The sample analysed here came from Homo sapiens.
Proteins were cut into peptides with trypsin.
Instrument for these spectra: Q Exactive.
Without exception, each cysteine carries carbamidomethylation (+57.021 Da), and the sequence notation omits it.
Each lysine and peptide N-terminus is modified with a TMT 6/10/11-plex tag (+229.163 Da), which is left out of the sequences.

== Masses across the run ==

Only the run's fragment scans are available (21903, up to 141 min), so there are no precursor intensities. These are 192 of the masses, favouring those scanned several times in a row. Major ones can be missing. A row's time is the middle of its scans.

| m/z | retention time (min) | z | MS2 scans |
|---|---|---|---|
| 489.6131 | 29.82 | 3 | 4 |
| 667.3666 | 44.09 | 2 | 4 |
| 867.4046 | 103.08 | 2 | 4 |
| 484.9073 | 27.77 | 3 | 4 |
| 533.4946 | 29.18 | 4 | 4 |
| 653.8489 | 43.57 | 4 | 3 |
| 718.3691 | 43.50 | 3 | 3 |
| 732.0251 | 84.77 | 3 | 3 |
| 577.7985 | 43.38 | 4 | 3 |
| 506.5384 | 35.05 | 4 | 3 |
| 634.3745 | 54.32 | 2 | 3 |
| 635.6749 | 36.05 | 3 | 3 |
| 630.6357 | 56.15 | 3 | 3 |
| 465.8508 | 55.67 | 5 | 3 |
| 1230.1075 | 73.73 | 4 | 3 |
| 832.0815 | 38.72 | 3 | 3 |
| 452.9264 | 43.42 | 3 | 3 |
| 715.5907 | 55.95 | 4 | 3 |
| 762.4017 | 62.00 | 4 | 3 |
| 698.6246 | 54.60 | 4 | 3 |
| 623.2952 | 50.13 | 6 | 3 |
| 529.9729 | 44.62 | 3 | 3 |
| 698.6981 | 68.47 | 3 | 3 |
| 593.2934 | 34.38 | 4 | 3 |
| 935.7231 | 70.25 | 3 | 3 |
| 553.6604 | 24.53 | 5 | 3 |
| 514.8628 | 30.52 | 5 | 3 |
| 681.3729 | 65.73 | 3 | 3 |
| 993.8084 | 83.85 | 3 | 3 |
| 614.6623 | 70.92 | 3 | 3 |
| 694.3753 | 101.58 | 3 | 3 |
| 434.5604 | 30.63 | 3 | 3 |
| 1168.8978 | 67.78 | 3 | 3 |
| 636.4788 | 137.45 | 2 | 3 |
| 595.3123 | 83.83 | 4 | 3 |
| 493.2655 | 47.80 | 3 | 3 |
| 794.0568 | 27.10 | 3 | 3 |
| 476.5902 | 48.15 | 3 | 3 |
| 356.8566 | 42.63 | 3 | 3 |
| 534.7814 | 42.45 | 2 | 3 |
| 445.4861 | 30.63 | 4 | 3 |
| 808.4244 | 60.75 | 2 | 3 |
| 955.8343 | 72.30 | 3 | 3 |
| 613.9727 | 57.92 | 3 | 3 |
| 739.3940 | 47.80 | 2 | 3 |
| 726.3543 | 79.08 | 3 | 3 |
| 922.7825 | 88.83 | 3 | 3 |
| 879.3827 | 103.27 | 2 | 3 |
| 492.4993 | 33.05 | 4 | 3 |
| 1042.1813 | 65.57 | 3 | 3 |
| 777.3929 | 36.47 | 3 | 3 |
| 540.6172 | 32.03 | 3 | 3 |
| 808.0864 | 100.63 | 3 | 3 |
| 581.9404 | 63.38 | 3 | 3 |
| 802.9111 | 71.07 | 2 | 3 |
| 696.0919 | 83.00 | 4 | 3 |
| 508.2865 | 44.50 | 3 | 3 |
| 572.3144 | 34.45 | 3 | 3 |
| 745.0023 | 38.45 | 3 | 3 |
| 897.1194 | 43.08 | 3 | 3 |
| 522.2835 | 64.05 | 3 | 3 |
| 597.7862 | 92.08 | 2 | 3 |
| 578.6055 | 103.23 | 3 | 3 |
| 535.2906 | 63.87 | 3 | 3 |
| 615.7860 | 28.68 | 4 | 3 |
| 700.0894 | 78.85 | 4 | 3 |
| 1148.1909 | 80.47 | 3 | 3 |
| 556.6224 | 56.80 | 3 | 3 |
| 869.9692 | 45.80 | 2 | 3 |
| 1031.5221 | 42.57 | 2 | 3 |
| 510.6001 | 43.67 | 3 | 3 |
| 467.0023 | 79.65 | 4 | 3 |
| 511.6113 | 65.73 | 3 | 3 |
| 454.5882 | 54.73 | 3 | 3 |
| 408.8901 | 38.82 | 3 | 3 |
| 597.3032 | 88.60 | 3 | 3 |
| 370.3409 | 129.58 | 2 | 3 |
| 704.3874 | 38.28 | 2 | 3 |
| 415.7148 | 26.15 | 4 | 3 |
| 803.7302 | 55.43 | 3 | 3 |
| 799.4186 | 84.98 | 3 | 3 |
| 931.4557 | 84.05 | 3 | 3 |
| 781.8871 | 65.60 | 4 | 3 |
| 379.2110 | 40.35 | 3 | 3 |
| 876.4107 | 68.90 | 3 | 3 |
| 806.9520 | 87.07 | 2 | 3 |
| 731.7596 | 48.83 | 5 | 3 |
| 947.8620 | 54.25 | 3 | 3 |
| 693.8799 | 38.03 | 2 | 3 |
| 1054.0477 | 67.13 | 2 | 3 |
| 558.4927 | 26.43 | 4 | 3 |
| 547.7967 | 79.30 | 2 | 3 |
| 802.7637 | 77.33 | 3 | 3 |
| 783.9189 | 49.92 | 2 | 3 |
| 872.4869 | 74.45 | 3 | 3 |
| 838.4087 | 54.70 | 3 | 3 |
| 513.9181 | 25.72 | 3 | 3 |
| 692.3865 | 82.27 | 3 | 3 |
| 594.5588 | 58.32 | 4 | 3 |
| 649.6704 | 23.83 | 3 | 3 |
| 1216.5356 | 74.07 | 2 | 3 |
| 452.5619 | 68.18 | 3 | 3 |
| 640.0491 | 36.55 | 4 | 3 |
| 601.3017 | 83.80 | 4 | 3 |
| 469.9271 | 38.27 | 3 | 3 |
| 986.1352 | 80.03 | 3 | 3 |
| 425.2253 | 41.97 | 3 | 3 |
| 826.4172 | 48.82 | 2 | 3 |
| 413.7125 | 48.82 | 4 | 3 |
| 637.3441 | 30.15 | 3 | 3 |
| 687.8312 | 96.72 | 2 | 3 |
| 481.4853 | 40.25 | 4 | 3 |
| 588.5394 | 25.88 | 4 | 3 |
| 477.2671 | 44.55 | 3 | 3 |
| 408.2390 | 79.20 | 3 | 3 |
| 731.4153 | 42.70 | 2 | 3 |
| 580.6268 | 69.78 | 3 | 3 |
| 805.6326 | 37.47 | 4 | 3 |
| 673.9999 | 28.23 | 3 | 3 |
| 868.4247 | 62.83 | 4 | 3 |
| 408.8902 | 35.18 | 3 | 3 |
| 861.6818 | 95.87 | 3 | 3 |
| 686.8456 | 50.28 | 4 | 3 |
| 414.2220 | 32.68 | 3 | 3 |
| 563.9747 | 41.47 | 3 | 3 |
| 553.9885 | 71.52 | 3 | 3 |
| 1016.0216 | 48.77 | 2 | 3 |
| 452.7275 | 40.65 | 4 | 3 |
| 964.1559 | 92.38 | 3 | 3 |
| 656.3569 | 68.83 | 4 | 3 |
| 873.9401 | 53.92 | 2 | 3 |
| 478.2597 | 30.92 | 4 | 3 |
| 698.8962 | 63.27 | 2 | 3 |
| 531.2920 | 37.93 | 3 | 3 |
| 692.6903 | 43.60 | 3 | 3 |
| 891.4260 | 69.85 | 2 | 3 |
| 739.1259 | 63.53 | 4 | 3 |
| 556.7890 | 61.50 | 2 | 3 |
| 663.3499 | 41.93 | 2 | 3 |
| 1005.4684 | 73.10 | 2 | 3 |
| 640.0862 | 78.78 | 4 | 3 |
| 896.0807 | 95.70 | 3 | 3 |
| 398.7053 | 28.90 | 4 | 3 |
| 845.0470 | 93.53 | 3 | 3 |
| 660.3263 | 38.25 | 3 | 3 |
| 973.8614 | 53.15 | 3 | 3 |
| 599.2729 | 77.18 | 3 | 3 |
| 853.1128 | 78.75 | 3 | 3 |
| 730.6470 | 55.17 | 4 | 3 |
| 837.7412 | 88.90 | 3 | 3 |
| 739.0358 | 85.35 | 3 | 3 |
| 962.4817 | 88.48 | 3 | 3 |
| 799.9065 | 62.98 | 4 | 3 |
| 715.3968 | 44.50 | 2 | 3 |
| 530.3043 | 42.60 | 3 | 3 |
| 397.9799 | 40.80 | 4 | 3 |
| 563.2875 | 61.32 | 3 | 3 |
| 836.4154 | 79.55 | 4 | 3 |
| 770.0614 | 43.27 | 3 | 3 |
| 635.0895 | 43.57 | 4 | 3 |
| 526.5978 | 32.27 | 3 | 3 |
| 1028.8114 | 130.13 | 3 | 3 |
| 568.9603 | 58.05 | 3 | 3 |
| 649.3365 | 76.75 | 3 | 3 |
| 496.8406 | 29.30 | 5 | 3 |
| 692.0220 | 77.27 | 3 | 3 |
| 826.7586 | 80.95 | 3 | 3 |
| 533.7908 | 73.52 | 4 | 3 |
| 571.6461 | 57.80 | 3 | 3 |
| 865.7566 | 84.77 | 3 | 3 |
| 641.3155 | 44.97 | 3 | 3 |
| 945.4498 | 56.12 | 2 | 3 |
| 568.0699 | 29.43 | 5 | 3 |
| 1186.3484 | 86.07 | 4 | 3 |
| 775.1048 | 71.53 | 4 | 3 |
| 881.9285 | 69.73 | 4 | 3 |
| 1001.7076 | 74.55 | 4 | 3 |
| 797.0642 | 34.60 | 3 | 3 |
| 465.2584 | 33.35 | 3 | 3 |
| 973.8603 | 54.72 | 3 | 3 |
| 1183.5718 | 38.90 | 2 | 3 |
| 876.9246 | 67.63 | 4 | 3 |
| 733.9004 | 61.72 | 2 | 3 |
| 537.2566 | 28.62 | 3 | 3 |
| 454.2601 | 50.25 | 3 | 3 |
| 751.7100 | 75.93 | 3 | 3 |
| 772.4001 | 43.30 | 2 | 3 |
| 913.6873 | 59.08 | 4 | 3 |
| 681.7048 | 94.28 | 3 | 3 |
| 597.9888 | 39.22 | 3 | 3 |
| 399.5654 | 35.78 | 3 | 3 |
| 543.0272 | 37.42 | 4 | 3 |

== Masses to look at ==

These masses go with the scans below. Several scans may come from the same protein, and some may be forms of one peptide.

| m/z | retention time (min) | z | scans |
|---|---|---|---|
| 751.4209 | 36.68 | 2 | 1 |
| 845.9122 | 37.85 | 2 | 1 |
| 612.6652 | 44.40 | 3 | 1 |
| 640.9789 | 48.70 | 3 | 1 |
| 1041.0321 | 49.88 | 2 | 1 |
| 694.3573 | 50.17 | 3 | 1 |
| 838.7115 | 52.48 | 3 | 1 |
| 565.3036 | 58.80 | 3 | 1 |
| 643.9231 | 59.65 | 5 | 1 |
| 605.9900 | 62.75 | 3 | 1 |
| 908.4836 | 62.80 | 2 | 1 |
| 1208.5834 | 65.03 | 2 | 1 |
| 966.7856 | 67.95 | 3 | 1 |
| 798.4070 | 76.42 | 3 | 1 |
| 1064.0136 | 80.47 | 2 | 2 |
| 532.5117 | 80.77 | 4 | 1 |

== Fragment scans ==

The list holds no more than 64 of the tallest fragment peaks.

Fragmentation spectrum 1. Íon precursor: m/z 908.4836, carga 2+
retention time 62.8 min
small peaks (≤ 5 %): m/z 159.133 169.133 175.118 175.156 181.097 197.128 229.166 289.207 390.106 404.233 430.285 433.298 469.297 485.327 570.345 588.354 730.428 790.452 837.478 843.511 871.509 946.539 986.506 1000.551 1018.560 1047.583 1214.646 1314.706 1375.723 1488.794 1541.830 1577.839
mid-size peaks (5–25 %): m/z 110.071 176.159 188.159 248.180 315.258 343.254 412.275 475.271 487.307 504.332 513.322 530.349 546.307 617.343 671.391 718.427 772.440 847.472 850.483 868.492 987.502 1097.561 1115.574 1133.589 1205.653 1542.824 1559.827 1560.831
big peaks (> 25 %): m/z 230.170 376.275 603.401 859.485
Candidate: LST(+79.97)GTTVEDVQK
Certainty: 65%
Lower-ranked matches: LSTGT(+79.97)TVEDVQK, probability 20%; LS(+79.97)TGTTVEDVQK, probability 10%
Fragment assignments (best match):
230.17: cleaved tag
315.26: a1
343.25: b1
376.28: y1
412.28: b2-H2O
430.29: b2
487.31: y2-NH3
504.33: y2
513.32: b3-H3PO4
570.35: b4-H3PO4
603.40: y3
671.39: b5-H3PO4
718.43: y4
772.44: b6-H3PO4
847.47: y5
859.49: parent-H3PO4²⁺
871.51: b7-H3PO4
946.54: y6
1000.55: b8-H3PO4
1047.58: y7
1115.57: b9-H3PO4
1205.65: y9
1214.65: b10-H3PO4
1375.72: y11-H3PO4

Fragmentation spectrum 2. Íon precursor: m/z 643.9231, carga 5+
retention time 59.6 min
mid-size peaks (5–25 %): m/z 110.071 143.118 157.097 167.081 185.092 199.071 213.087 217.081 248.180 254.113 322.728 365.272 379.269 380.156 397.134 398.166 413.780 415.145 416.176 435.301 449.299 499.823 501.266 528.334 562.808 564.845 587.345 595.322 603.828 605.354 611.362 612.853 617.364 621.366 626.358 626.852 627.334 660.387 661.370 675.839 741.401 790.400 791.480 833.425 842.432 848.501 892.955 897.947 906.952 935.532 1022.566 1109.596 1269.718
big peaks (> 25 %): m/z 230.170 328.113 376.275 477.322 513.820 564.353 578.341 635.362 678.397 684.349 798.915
Candidate: GKLS(+79.97)AEENPDDSEVPSSSGINSTK
Certainty: 99%
Fragment assignments:
157.10: int(PS-CO)
167.08: int(PS-H2O)
185.09: int(PS)
199.07: int(SE-H2O)
213.09: int(PD)
217.08: int(SE)
230.17: cleaved tag
322.73: b2²⁺
328.11: int(PDD)
376.28: y1
379.27: b3²⁺
413.78: b4-H3PO4²⁺
415.15: int(PDDS)
416.18: int(PSSSG)
449.30: b5-H3PO4²⁺
477.32: y2
513.82: b6-H3PO4²⁺
562.81: b6²⁺
564.35: y3
578.34: b7-H3PO4²⁺
603.83: y10²⁺
627.33: b7²⁺
635.36: b8-H3PO4²⁺
660.39: y4-H2O
661.37: y4-NH3
675.84: b8-NH3²⁺
678.40: y4
684.35: b8²⁺
741.40: b10-H3PO4²⁺
791.48: y5
798.92: b11-H3PO4²⁺
842.43: b12-H3PO4²⁺
848.50: y6
906.95: b13-H3PO4²⁺
935.53: y7
1022.57: y8
1109.60: y9
1269.72: b8-H3PO4

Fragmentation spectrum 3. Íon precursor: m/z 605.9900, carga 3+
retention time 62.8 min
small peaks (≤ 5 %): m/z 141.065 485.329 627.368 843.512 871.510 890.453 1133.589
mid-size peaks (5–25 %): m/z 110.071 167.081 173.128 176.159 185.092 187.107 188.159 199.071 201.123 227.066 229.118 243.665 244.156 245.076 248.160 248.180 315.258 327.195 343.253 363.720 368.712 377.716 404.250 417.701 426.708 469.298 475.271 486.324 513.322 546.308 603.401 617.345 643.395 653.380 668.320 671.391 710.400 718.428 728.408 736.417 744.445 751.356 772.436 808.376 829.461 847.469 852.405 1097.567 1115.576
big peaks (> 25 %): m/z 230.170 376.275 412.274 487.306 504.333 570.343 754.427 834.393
Candidate: LS(+79.97)TGTTVEDVQK
Certainty: 90%
Lower-ranked matches: LST(+79.97)GTTVEDVQK, probability 10%
Fragment assignments (best match):
173.13: int(TV-CO)
201.12: int(TV)
227.07: int(ED-H2O)
229.12: int(VE)
230.17: cleaved tag
244.16: y2-NH3²⁺
245.08: int(ED)
315.26: a1
343.25: b1
376.28: y1
412.27: b2-H3PO4
486.32: y2-H2O
487.31: y2-NH3
504.33: y2
513.32: b3-H3PO4
570.34: b4-H3PO4
603.40: y3
668.32: b4
671.39: b5-H3PO4
718.43: y4
751.36: b5-H2O
772.44: b6-H3PO4
829.46: y5-H2O
847.47: y5
852.41: b6-H2O
871.51: b7-H3PO4
1115.58: b9-H3PO4

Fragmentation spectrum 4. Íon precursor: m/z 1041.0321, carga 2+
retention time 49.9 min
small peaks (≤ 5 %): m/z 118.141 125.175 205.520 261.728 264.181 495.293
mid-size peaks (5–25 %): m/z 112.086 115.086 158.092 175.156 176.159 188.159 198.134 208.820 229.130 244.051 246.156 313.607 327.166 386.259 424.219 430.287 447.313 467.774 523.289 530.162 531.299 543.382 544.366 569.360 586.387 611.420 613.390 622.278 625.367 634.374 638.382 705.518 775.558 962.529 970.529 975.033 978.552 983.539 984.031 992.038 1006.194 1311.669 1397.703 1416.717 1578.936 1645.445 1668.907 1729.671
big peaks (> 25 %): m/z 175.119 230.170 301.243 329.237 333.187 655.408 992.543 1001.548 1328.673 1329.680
Candidate: VTRS(+79.97)PPTQVAISSDSAR
Certainty: 98%
Fragment assignments:
112.09: immonium R-NH3
158.09: y1-NH3
175.12: y1
229.13: y2-NH3
230.17: cleaved tag
246.16: y2
301.24: a1
327.17: int(PTQ)
329.24: b1
333.19: y3
424.22: int(PPTQ)
430.29: b2
523.29: int(PPTQV)
569.36: b3-NH3
586.39: b3
622.28: y6
655.41: b4-H3PO4
992.04: parent-H3PO4²⁺
1328.67: y13
1329.68: b10-NH3
1397.70: y14-H3PO4

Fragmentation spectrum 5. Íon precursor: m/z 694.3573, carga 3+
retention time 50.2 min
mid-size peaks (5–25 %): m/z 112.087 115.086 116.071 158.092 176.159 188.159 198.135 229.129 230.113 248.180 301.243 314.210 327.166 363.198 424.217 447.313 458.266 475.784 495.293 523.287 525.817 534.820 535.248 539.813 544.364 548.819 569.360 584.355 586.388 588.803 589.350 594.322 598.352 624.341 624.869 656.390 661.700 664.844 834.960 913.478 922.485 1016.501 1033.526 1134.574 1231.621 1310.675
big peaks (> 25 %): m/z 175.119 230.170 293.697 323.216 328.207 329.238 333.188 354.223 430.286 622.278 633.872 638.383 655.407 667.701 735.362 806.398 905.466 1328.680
Same neutral mass as scan 4, in a different charge state and at about the same time. The peaks in common include scan 4's b1, b2, b3, y1, y3, y6 and y13.
Candidate: VTRS(+79.97)PPTQVAISSDSAR
Certainty: 99%
Fragment assignments:
112.09: immonium R-NH3
158.09: y1-NH3
175.12: y1
229.13: y2-NH3
230.11: int(TQ)
230.17: cleaved tag
293.70: b3²⁺
301.24: a1
327.17: int(PTQ)
328.21: b4-H3PO4²⁺
329.24: b1
333.19: y3
424.22: int(PPTQ)
430.29: b2
475.78: b7-H3PO4²⁺
523.29: int(PPTQV)
535.25: y5
539.81: b8-H3PO4²⁺
569.36: b3-NH3
586.39: b3
588.80: b8²⁺
589.35: b9-H3PO4²⁺
594.32: int(PPTQVA)
622.28: y6
624.87: b10-H3PO4²⁺
655.41: b4-H3PO4
661.70: parent-H3PO4³⁺
664.84: y13²⁺
735.36: y7
806.40: y8
905.47: y9
1016.50: y10-NH3
1033.53: y10
1134.57: y11
1231.62: y12
1310.68: y13-H2O
1328.68: y13

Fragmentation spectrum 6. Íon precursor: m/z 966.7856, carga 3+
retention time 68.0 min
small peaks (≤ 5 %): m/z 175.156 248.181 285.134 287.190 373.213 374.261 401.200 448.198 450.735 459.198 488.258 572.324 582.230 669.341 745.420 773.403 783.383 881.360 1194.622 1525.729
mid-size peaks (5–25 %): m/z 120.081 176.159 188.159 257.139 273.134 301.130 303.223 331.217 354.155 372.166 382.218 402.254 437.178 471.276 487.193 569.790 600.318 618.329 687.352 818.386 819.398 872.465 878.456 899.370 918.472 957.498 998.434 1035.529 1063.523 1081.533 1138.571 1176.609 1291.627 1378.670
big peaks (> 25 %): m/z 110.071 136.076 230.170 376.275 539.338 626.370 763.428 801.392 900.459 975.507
Candidate: TASES(+79.97)NVYLNSFHYPDHSYK as its M+1 isotope
Certainty: 60%
Lower-ranked matches: TAS(+79.97)ESNVYLNSFHYPDHSYK as its M+1 isotope, probability 40%
Fragment assignments (best match):
110.07: immonium H
120.08: immonium F
136.08: immonium Y
230.17: cleaved tag
257.14: int(FH-CO)
273.13: int(HY-CO)
285.13: int(FH)
301.13: int(HY)
303.22: a1
331.22: b1
354.16: int(SFH-H2O)
372.17: int(SFH)
373.21: y4-H2O²⁺
374.26: a2
376.28: y1
382.22: y4²⁺
402.25: b2
437.18: int(PDHS)
448.20: int(FHY)
471.28: b3-H2O
488.26: y6²⁺
539.34: y2
569.79: y7²⁺
600.32: b4-H2O
618.33: b4
626.37: y3
687.35: b5-H3PO4
745.42: y4-H2O
763.43: y4
801.39: b6-H3PO4
878.46: y5
881.36: b6-H2O
899.37: b6
900.46: b7-H3PO4
957.50: y6-H2O
975.51: y6
998.43: b7
1063.52: b8-H3PO4
1138.57: y7
1176.61: b9-H3PO4

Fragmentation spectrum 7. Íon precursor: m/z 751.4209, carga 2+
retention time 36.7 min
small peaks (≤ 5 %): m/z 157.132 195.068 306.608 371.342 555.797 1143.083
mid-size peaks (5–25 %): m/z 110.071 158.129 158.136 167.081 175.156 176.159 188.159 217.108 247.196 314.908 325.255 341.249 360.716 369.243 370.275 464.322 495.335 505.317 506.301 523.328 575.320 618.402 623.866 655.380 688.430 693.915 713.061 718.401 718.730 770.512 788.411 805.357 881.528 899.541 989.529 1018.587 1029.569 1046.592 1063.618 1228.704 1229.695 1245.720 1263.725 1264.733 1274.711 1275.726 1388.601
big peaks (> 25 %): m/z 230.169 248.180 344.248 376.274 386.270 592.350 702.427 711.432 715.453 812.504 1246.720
Candidate: RHS(+79.97)PPIEK
Certainty: 99%
Fragment assignments:
110.07: immonium H
230.17: cleaved tag
376.27: y1
386.27: b1
495.34: a2
505.32: y2
506.30: b2-NH3
523.33: b2
592.35: b3-H3PO4
618.40: y3
702.43: parent-H3PO4²⁺
715.45: y4
812.50: y5
881.53: y6-H3PO4
899.54: b6-H3PO4
1018.59: y7-H3PO4

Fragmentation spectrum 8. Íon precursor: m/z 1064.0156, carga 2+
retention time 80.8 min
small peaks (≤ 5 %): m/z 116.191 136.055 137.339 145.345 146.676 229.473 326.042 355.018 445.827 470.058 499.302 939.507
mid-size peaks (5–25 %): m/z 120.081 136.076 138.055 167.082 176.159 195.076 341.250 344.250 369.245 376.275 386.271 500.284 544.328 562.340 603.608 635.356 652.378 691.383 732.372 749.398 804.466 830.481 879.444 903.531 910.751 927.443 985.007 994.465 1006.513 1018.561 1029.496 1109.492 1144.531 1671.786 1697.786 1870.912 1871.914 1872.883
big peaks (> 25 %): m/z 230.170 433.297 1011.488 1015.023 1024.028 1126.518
Candidate: RMYS(+79.97)FDDVLEEGK
Certainty: 99%
Fragment assignments:
120.08: immonium F
136.08: immonium Y
230.17: cleaved tag
376.28: y1
386.27: b1
433.30: y2
499.30: b2-H2O
500.28: b2-NH3
544.33: y3-H2O
562.34: y3
652.38: a3
691.38: y4
749.40: b4-H3PO4
804.47: y5
903.53: y6
1011.49: b6-H3PO4
1015.02: parent-H3PO4²⁺
1018.56: y7
1126.52: b7-H3PO4

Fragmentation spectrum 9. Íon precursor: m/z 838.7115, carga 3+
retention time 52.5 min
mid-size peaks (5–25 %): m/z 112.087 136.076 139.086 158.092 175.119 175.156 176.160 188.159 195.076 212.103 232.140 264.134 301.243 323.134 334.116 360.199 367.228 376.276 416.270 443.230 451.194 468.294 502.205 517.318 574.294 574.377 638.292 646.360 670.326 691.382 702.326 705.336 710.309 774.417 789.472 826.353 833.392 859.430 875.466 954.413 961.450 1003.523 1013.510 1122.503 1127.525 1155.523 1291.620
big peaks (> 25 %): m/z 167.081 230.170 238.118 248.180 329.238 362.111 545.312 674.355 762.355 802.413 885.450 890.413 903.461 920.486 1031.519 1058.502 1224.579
Candidate: VSEEQTQPPS(+79.97)PAGAGMSTAM(+15.99)GR
Certainty: 90%
Lower-ranked matches: VSEEQTQPPS(+79.97)PAGAGM(+15.99)STAMGR, probability 10%
Fragment assignments (best match):
112.09: immonium R-NH3
158.09: y1-NH3
175.12: y1
230.17: cleaved tag
232.14: y2
301.24: a1
329.24: b1
362.11: int(PPS(+79.97))
416.27: b2
517.32: a3
545.31: b3
574.29: y6-CH4SO
638.29: y6
646.36: a4
674.36: b4
705.34: y7-CH4SO
762.36: y8-CH4SO
774.42: a5
802.41: b5
826.35: y8
833.39: y9-CH4SO
875.47: a6
885.45: b6-H2O
890.41: y10-CH4SO
903.46: b6
954.41: y10
961.45: y11-CH4SO
1003.52: a7
1013.51: b7-H2O
1031.52: b7
1058.50: y12-CH4SO
1122.50: y12

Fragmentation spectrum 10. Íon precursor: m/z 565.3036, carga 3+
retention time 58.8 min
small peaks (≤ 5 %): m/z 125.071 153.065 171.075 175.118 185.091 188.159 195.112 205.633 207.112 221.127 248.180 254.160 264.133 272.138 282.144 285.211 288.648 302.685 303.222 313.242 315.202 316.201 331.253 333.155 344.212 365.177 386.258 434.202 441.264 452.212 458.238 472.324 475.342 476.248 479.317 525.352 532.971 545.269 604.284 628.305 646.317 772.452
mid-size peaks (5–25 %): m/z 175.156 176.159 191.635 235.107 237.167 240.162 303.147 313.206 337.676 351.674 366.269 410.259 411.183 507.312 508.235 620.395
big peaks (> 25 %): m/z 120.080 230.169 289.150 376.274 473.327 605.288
Candidate: T(+79.97)PPPPSSTFPK
Certainty: 99%
Fragment assignments:
120.08: immonium F
185.09: int(PS)
195.11: int(PP)
230.17: cleaved tag
237.17: y2²⁺
264.13: int(PPS-H2O)
282.14: int(PPS)
376.27: y1
410.26: b2-H3PO4
411.18: b1
473.33: y2
476.25: int(PPPPS)
507.31: b3-H3PO4
508.24: b2
605.29: b3
620.40: y3

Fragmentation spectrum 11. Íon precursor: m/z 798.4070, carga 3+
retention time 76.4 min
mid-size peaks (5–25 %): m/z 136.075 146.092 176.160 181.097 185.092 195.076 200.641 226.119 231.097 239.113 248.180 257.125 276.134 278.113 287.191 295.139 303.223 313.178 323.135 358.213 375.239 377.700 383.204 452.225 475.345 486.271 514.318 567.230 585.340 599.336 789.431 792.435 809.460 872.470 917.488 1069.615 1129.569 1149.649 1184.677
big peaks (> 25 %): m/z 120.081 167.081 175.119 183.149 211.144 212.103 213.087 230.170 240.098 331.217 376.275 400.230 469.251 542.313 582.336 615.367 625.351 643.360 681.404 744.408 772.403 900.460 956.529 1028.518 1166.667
Candidate: TPNTEQQTPLFQVIS(+79.97)PQR
Certainty: 99%
Fragment assignments:
120.08: immonium F
175.12: y1
183.15: int(PL-CO)
211.14: int(PL)
212.10: int(PN)
213.09: int(TE-H2O)
226.12: int(PQ)
230.17: cleaved tag
231.10: int(TE)
257.13: int(QQ)
276.13: int(FQ)
303.22: a1
331.22: b1
358.21: int(PLF)
383.20: y3-NH3
400.23: y3
469.25: y4-H3PO4
486.27: int(PLFQ)
514.32: a3
542.31: b3
567.23: y4
582.34: y5-H3PO4
585.34: int(PLFQV)
615.37: a4
625.35: b4-H2O
643.36: b4
681.40: y6-H3PO4
744.41: a5
772.40: b5
809.46: y7-H3PO4
872.47: a6
900.46: b6
956.53: y8-H3PO4
1028.52: b7
1069.62: y9-H3PO4
1129.57: b8
1166.67: y10-H3PO4

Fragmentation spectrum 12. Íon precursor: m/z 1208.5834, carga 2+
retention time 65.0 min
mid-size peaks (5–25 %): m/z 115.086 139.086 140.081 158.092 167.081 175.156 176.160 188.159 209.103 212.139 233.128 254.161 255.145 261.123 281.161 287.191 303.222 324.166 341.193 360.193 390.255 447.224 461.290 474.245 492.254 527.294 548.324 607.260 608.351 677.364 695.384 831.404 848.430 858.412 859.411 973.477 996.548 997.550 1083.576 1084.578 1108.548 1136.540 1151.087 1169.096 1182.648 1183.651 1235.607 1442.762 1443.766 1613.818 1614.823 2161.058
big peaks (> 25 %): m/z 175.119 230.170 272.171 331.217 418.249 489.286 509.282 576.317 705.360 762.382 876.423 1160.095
Candidate: TSASEGNPYVSSTLSVPAS(+79.97)PR
Certainty: 99%
Fragment assignments:
158.09: y1-NH3
175.12: y1
230.17: cleaved tag
233.13: int(PY-CO)
254.16: y2-H2O
255.15: y2-NH3
261.12: int(PY)
272.17: y2
303.22: a1
331.22: b1
341.19: y3-H3PO4
360.19: int(PYV)
390.26: a2
418.25: b2
447.22: int(PYVS)
461.29: a3
489.29: b3
509.28: y5-H3PO4
548.32: a4
576.32: b4
607.26: y5
608.35: y6-H3PO4
677.36: a5
695.38: y7-H3PO4
705.36: b5
762.38: b6
848.43: a7
858.41: b7-H2O
876.42: b7
973.48: b8
996.55: y10-H3PO4
997.55: y10-H3PO4+i
1083.58: y11-H3PO4
1084.58: y11-H3PO4+i
1108.55: a9
1136.54: b9
1182.65: y12-H3PO4
1183.65: y12-H3PO4+i
1235.61: b10
1442.76: y14-H3PO4
1613.82: y16-H3PO4
1614.82: y16-H3PO4+i

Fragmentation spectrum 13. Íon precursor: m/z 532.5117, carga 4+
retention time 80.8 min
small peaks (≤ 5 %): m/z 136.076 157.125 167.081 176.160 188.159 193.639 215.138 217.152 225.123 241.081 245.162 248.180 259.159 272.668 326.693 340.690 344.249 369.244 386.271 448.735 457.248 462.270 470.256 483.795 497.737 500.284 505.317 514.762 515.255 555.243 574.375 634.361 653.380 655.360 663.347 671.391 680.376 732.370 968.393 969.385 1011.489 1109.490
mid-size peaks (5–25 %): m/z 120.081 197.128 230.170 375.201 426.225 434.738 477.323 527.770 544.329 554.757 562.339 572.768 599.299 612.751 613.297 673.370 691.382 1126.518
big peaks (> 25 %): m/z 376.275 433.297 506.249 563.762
Same neutral mass as scan 8, in a different charge state and at about the same time. Shared peaks include that scan's b1, y1, y2, y3 and y4.
Candidate: RMYS(+79.97)FDDVLEEGK
Certainty: 99%
Fragment assignments:
120.08: immonium F
136.08: immonium Y
193.64: b1²⁺
217.15: y2²⁺
230.17: cleaved tag
259.16: b2²⁺
272.67: y3-H2O²⁺
340.69: b3²⁺
375.20: b4-H3PO4²⁺
376.28: y1
386.27: b1
433.30: y2
448.74: b5-H3PO4²⁺
500.28: b2-NH3
506.25: b6-H3PO4²⁺
544.33: y3-H2O
555.24: b6²⁺
562.34: y3
563.76: b7-H3PO4²⁺
612.75: b7²⁺
613.30: b8-H3PO4²⁺
663.35: b3-NH3
673.37: y4-H2O
680.38: b3
691.38: y4
1011.49: b6-H3PO4
1126.52: b7-H3PO4

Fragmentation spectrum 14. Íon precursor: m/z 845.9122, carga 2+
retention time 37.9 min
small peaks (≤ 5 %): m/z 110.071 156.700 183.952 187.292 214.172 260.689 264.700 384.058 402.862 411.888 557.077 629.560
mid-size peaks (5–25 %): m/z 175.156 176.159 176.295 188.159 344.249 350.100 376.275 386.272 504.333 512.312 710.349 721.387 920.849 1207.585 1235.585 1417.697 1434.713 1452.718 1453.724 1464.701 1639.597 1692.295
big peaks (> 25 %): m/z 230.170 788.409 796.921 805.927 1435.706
Candidate: unidentified

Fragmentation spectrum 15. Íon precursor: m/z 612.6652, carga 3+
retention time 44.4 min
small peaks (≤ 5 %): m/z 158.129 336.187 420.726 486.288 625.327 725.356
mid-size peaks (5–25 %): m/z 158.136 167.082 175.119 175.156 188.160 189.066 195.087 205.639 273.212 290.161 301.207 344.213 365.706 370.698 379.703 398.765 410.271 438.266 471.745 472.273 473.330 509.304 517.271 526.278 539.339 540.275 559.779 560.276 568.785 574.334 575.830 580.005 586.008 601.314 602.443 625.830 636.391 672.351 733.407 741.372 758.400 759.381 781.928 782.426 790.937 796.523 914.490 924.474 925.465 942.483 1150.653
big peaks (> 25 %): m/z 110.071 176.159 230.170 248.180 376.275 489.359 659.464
Candidate: S(+79.97)RESSPSHGLLK
Certainty: 55%
Lower-ranked matches: SRES(+79.97)SPSHGLLK, probability 25%; SRESS(+79.97)PSHGLLK, probability 15%
Fragment assignments (best match):
110.07: immonium H
195.09: int(HG)
230.17: cleaved tag
336.19: b4-H3PO4²⁺
376.28: y1
379.70: b5-H3PO4²⁺
398.77: y5²⁺
471.75: b7-H3PO4²⁺
489.36: y2
540.28: b8-H3PO4²⁺
568.79: b9-H3PO4²⁺
580.01: parent-H3PO4³⁺
602.44: y3
625.33: b10-H3PO4²⁺
625.83: b10-H3PO4²⁺+i
659.46: y4
758.40: b5-H3PO4
796.52: y5
942.48: b7-H3PO4

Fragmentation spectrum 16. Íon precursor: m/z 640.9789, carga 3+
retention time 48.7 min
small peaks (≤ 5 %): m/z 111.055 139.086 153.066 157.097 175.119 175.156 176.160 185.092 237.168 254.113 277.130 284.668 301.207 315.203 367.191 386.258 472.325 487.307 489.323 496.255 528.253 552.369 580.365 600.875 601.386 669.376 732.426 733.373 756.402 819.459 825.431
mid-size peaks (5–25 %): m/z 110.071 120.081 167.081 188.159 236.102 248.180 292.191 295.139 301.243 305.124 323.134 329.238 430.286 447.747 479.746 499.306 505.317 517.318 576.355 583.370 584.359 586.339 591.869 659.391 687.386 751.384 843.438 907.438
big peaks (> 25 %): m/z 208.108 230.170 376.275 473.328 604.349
Candidate: VTSSM(+15.99)SS(+79.97)PSMQPK
Certainty: 85%
Lower-ranked matches: VTSSM(+15.99)S(+79.97)SPSMQPK, probability 10%
Fragment assignments (best match):
157.10: int(PS-CO)
167.08: int(PS-H2O)
185.09: int(PS)
230.17: cleaved tag
237.17: y2²⁺
301.24: a1
329.24: b1
376.28: y1
430.29: b2
473.33: y2
489.32: a3
499.31: b3-H2O
517.32: b3
576.36: a4
584.36: y3-NH3
586.34: b4-H2O
601.39: y3
604.35: b4
687.39: b5-CH4SO
732.43: y4
733.37: b5-H2O
751.38: b5
819.46: y5
907.44: b7-H3PO4

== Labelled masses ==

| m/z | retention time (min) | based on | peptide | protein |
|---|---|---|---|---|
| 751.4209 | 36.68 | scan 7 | RHS(+79.97)PPIEK | DCP1B |
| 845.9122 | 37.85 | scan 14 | unlabelled | - |
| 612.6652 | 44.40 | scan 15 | S(+79.97)RESSPSHGLLK (site uncertain) | VCPIP1 |
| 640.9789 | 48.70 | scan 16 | VTSSM(+15.99)SS(+79.97)PSMQPK (site uncertain) | PPFIA1 |
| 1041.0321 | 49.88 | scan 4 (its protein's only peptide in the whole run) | VTRS(+79.97)PPTQVAISSDSAR | CCDC9B (rests on one peptide) |
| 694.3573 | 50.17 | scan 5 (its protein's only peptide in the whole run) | VTRS(+79.97)PPTQVAISSDSAR | CCDC9B (rests on one peptide) |
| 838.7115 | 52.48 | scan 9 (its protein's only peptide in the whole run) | VSEEQTQPPS(+79.97)PAGAGMSTAM(+15.99)GR (site uncertain) | IFI16 (rests on one peptide) |
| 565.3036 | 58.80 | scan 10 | T(+79.97)PPPPSSTFPK | PHLDB2 |
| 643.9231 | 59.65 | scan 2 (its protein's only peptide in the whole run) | GKLS(+79.97)AEENPDDSEVPSSSGINSTK | GTF3C3 (rests on one peptide) |
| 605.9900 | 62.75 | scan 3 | LS(+79.97)TGTTVEDVQK (site uncertain) | PHLDB2 |
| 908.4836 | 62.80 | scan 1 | LST(+79.97)GTTVEDVQK (site uncertain) | PHLDB2 |
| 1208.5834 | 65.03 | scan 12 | TSASEGNPYVSSTLSVPAS(+79.97)PR | PHLDB2 |
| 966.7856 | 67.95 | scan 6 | TASES(+79.97)NVYLNSFHYPDHSYK as its M+1 isotope (site uncertain) | PHLDB2 |
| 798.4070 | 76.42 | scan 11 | TPNTEQQTPLFQVIS(+79.97)PQR | DCP1B |
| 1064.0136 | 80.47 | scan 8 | RMYS(+79.97)FDDVLEEGK | LMO7 |
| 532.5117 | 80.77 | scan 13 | RMYS(+79.97)FDDVLEEGK | LMO7 |

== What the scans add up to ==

- Scans 1, 3, 6, 10 and 12: 4 peptides of Pleckstrin homology-like domain family B member 2 (PHLDB2, Q86SQ0). These scans cover residues 316-336, 467-478, 550-560 and 978-997 of its 1253 residues.
- Scans 7 and 11: 2 peptides of mRNA-decapping enzyme 1B (DCP1B, Q8IZD4). These scans cover residues 281-288 and 497-514 of its 617 residues.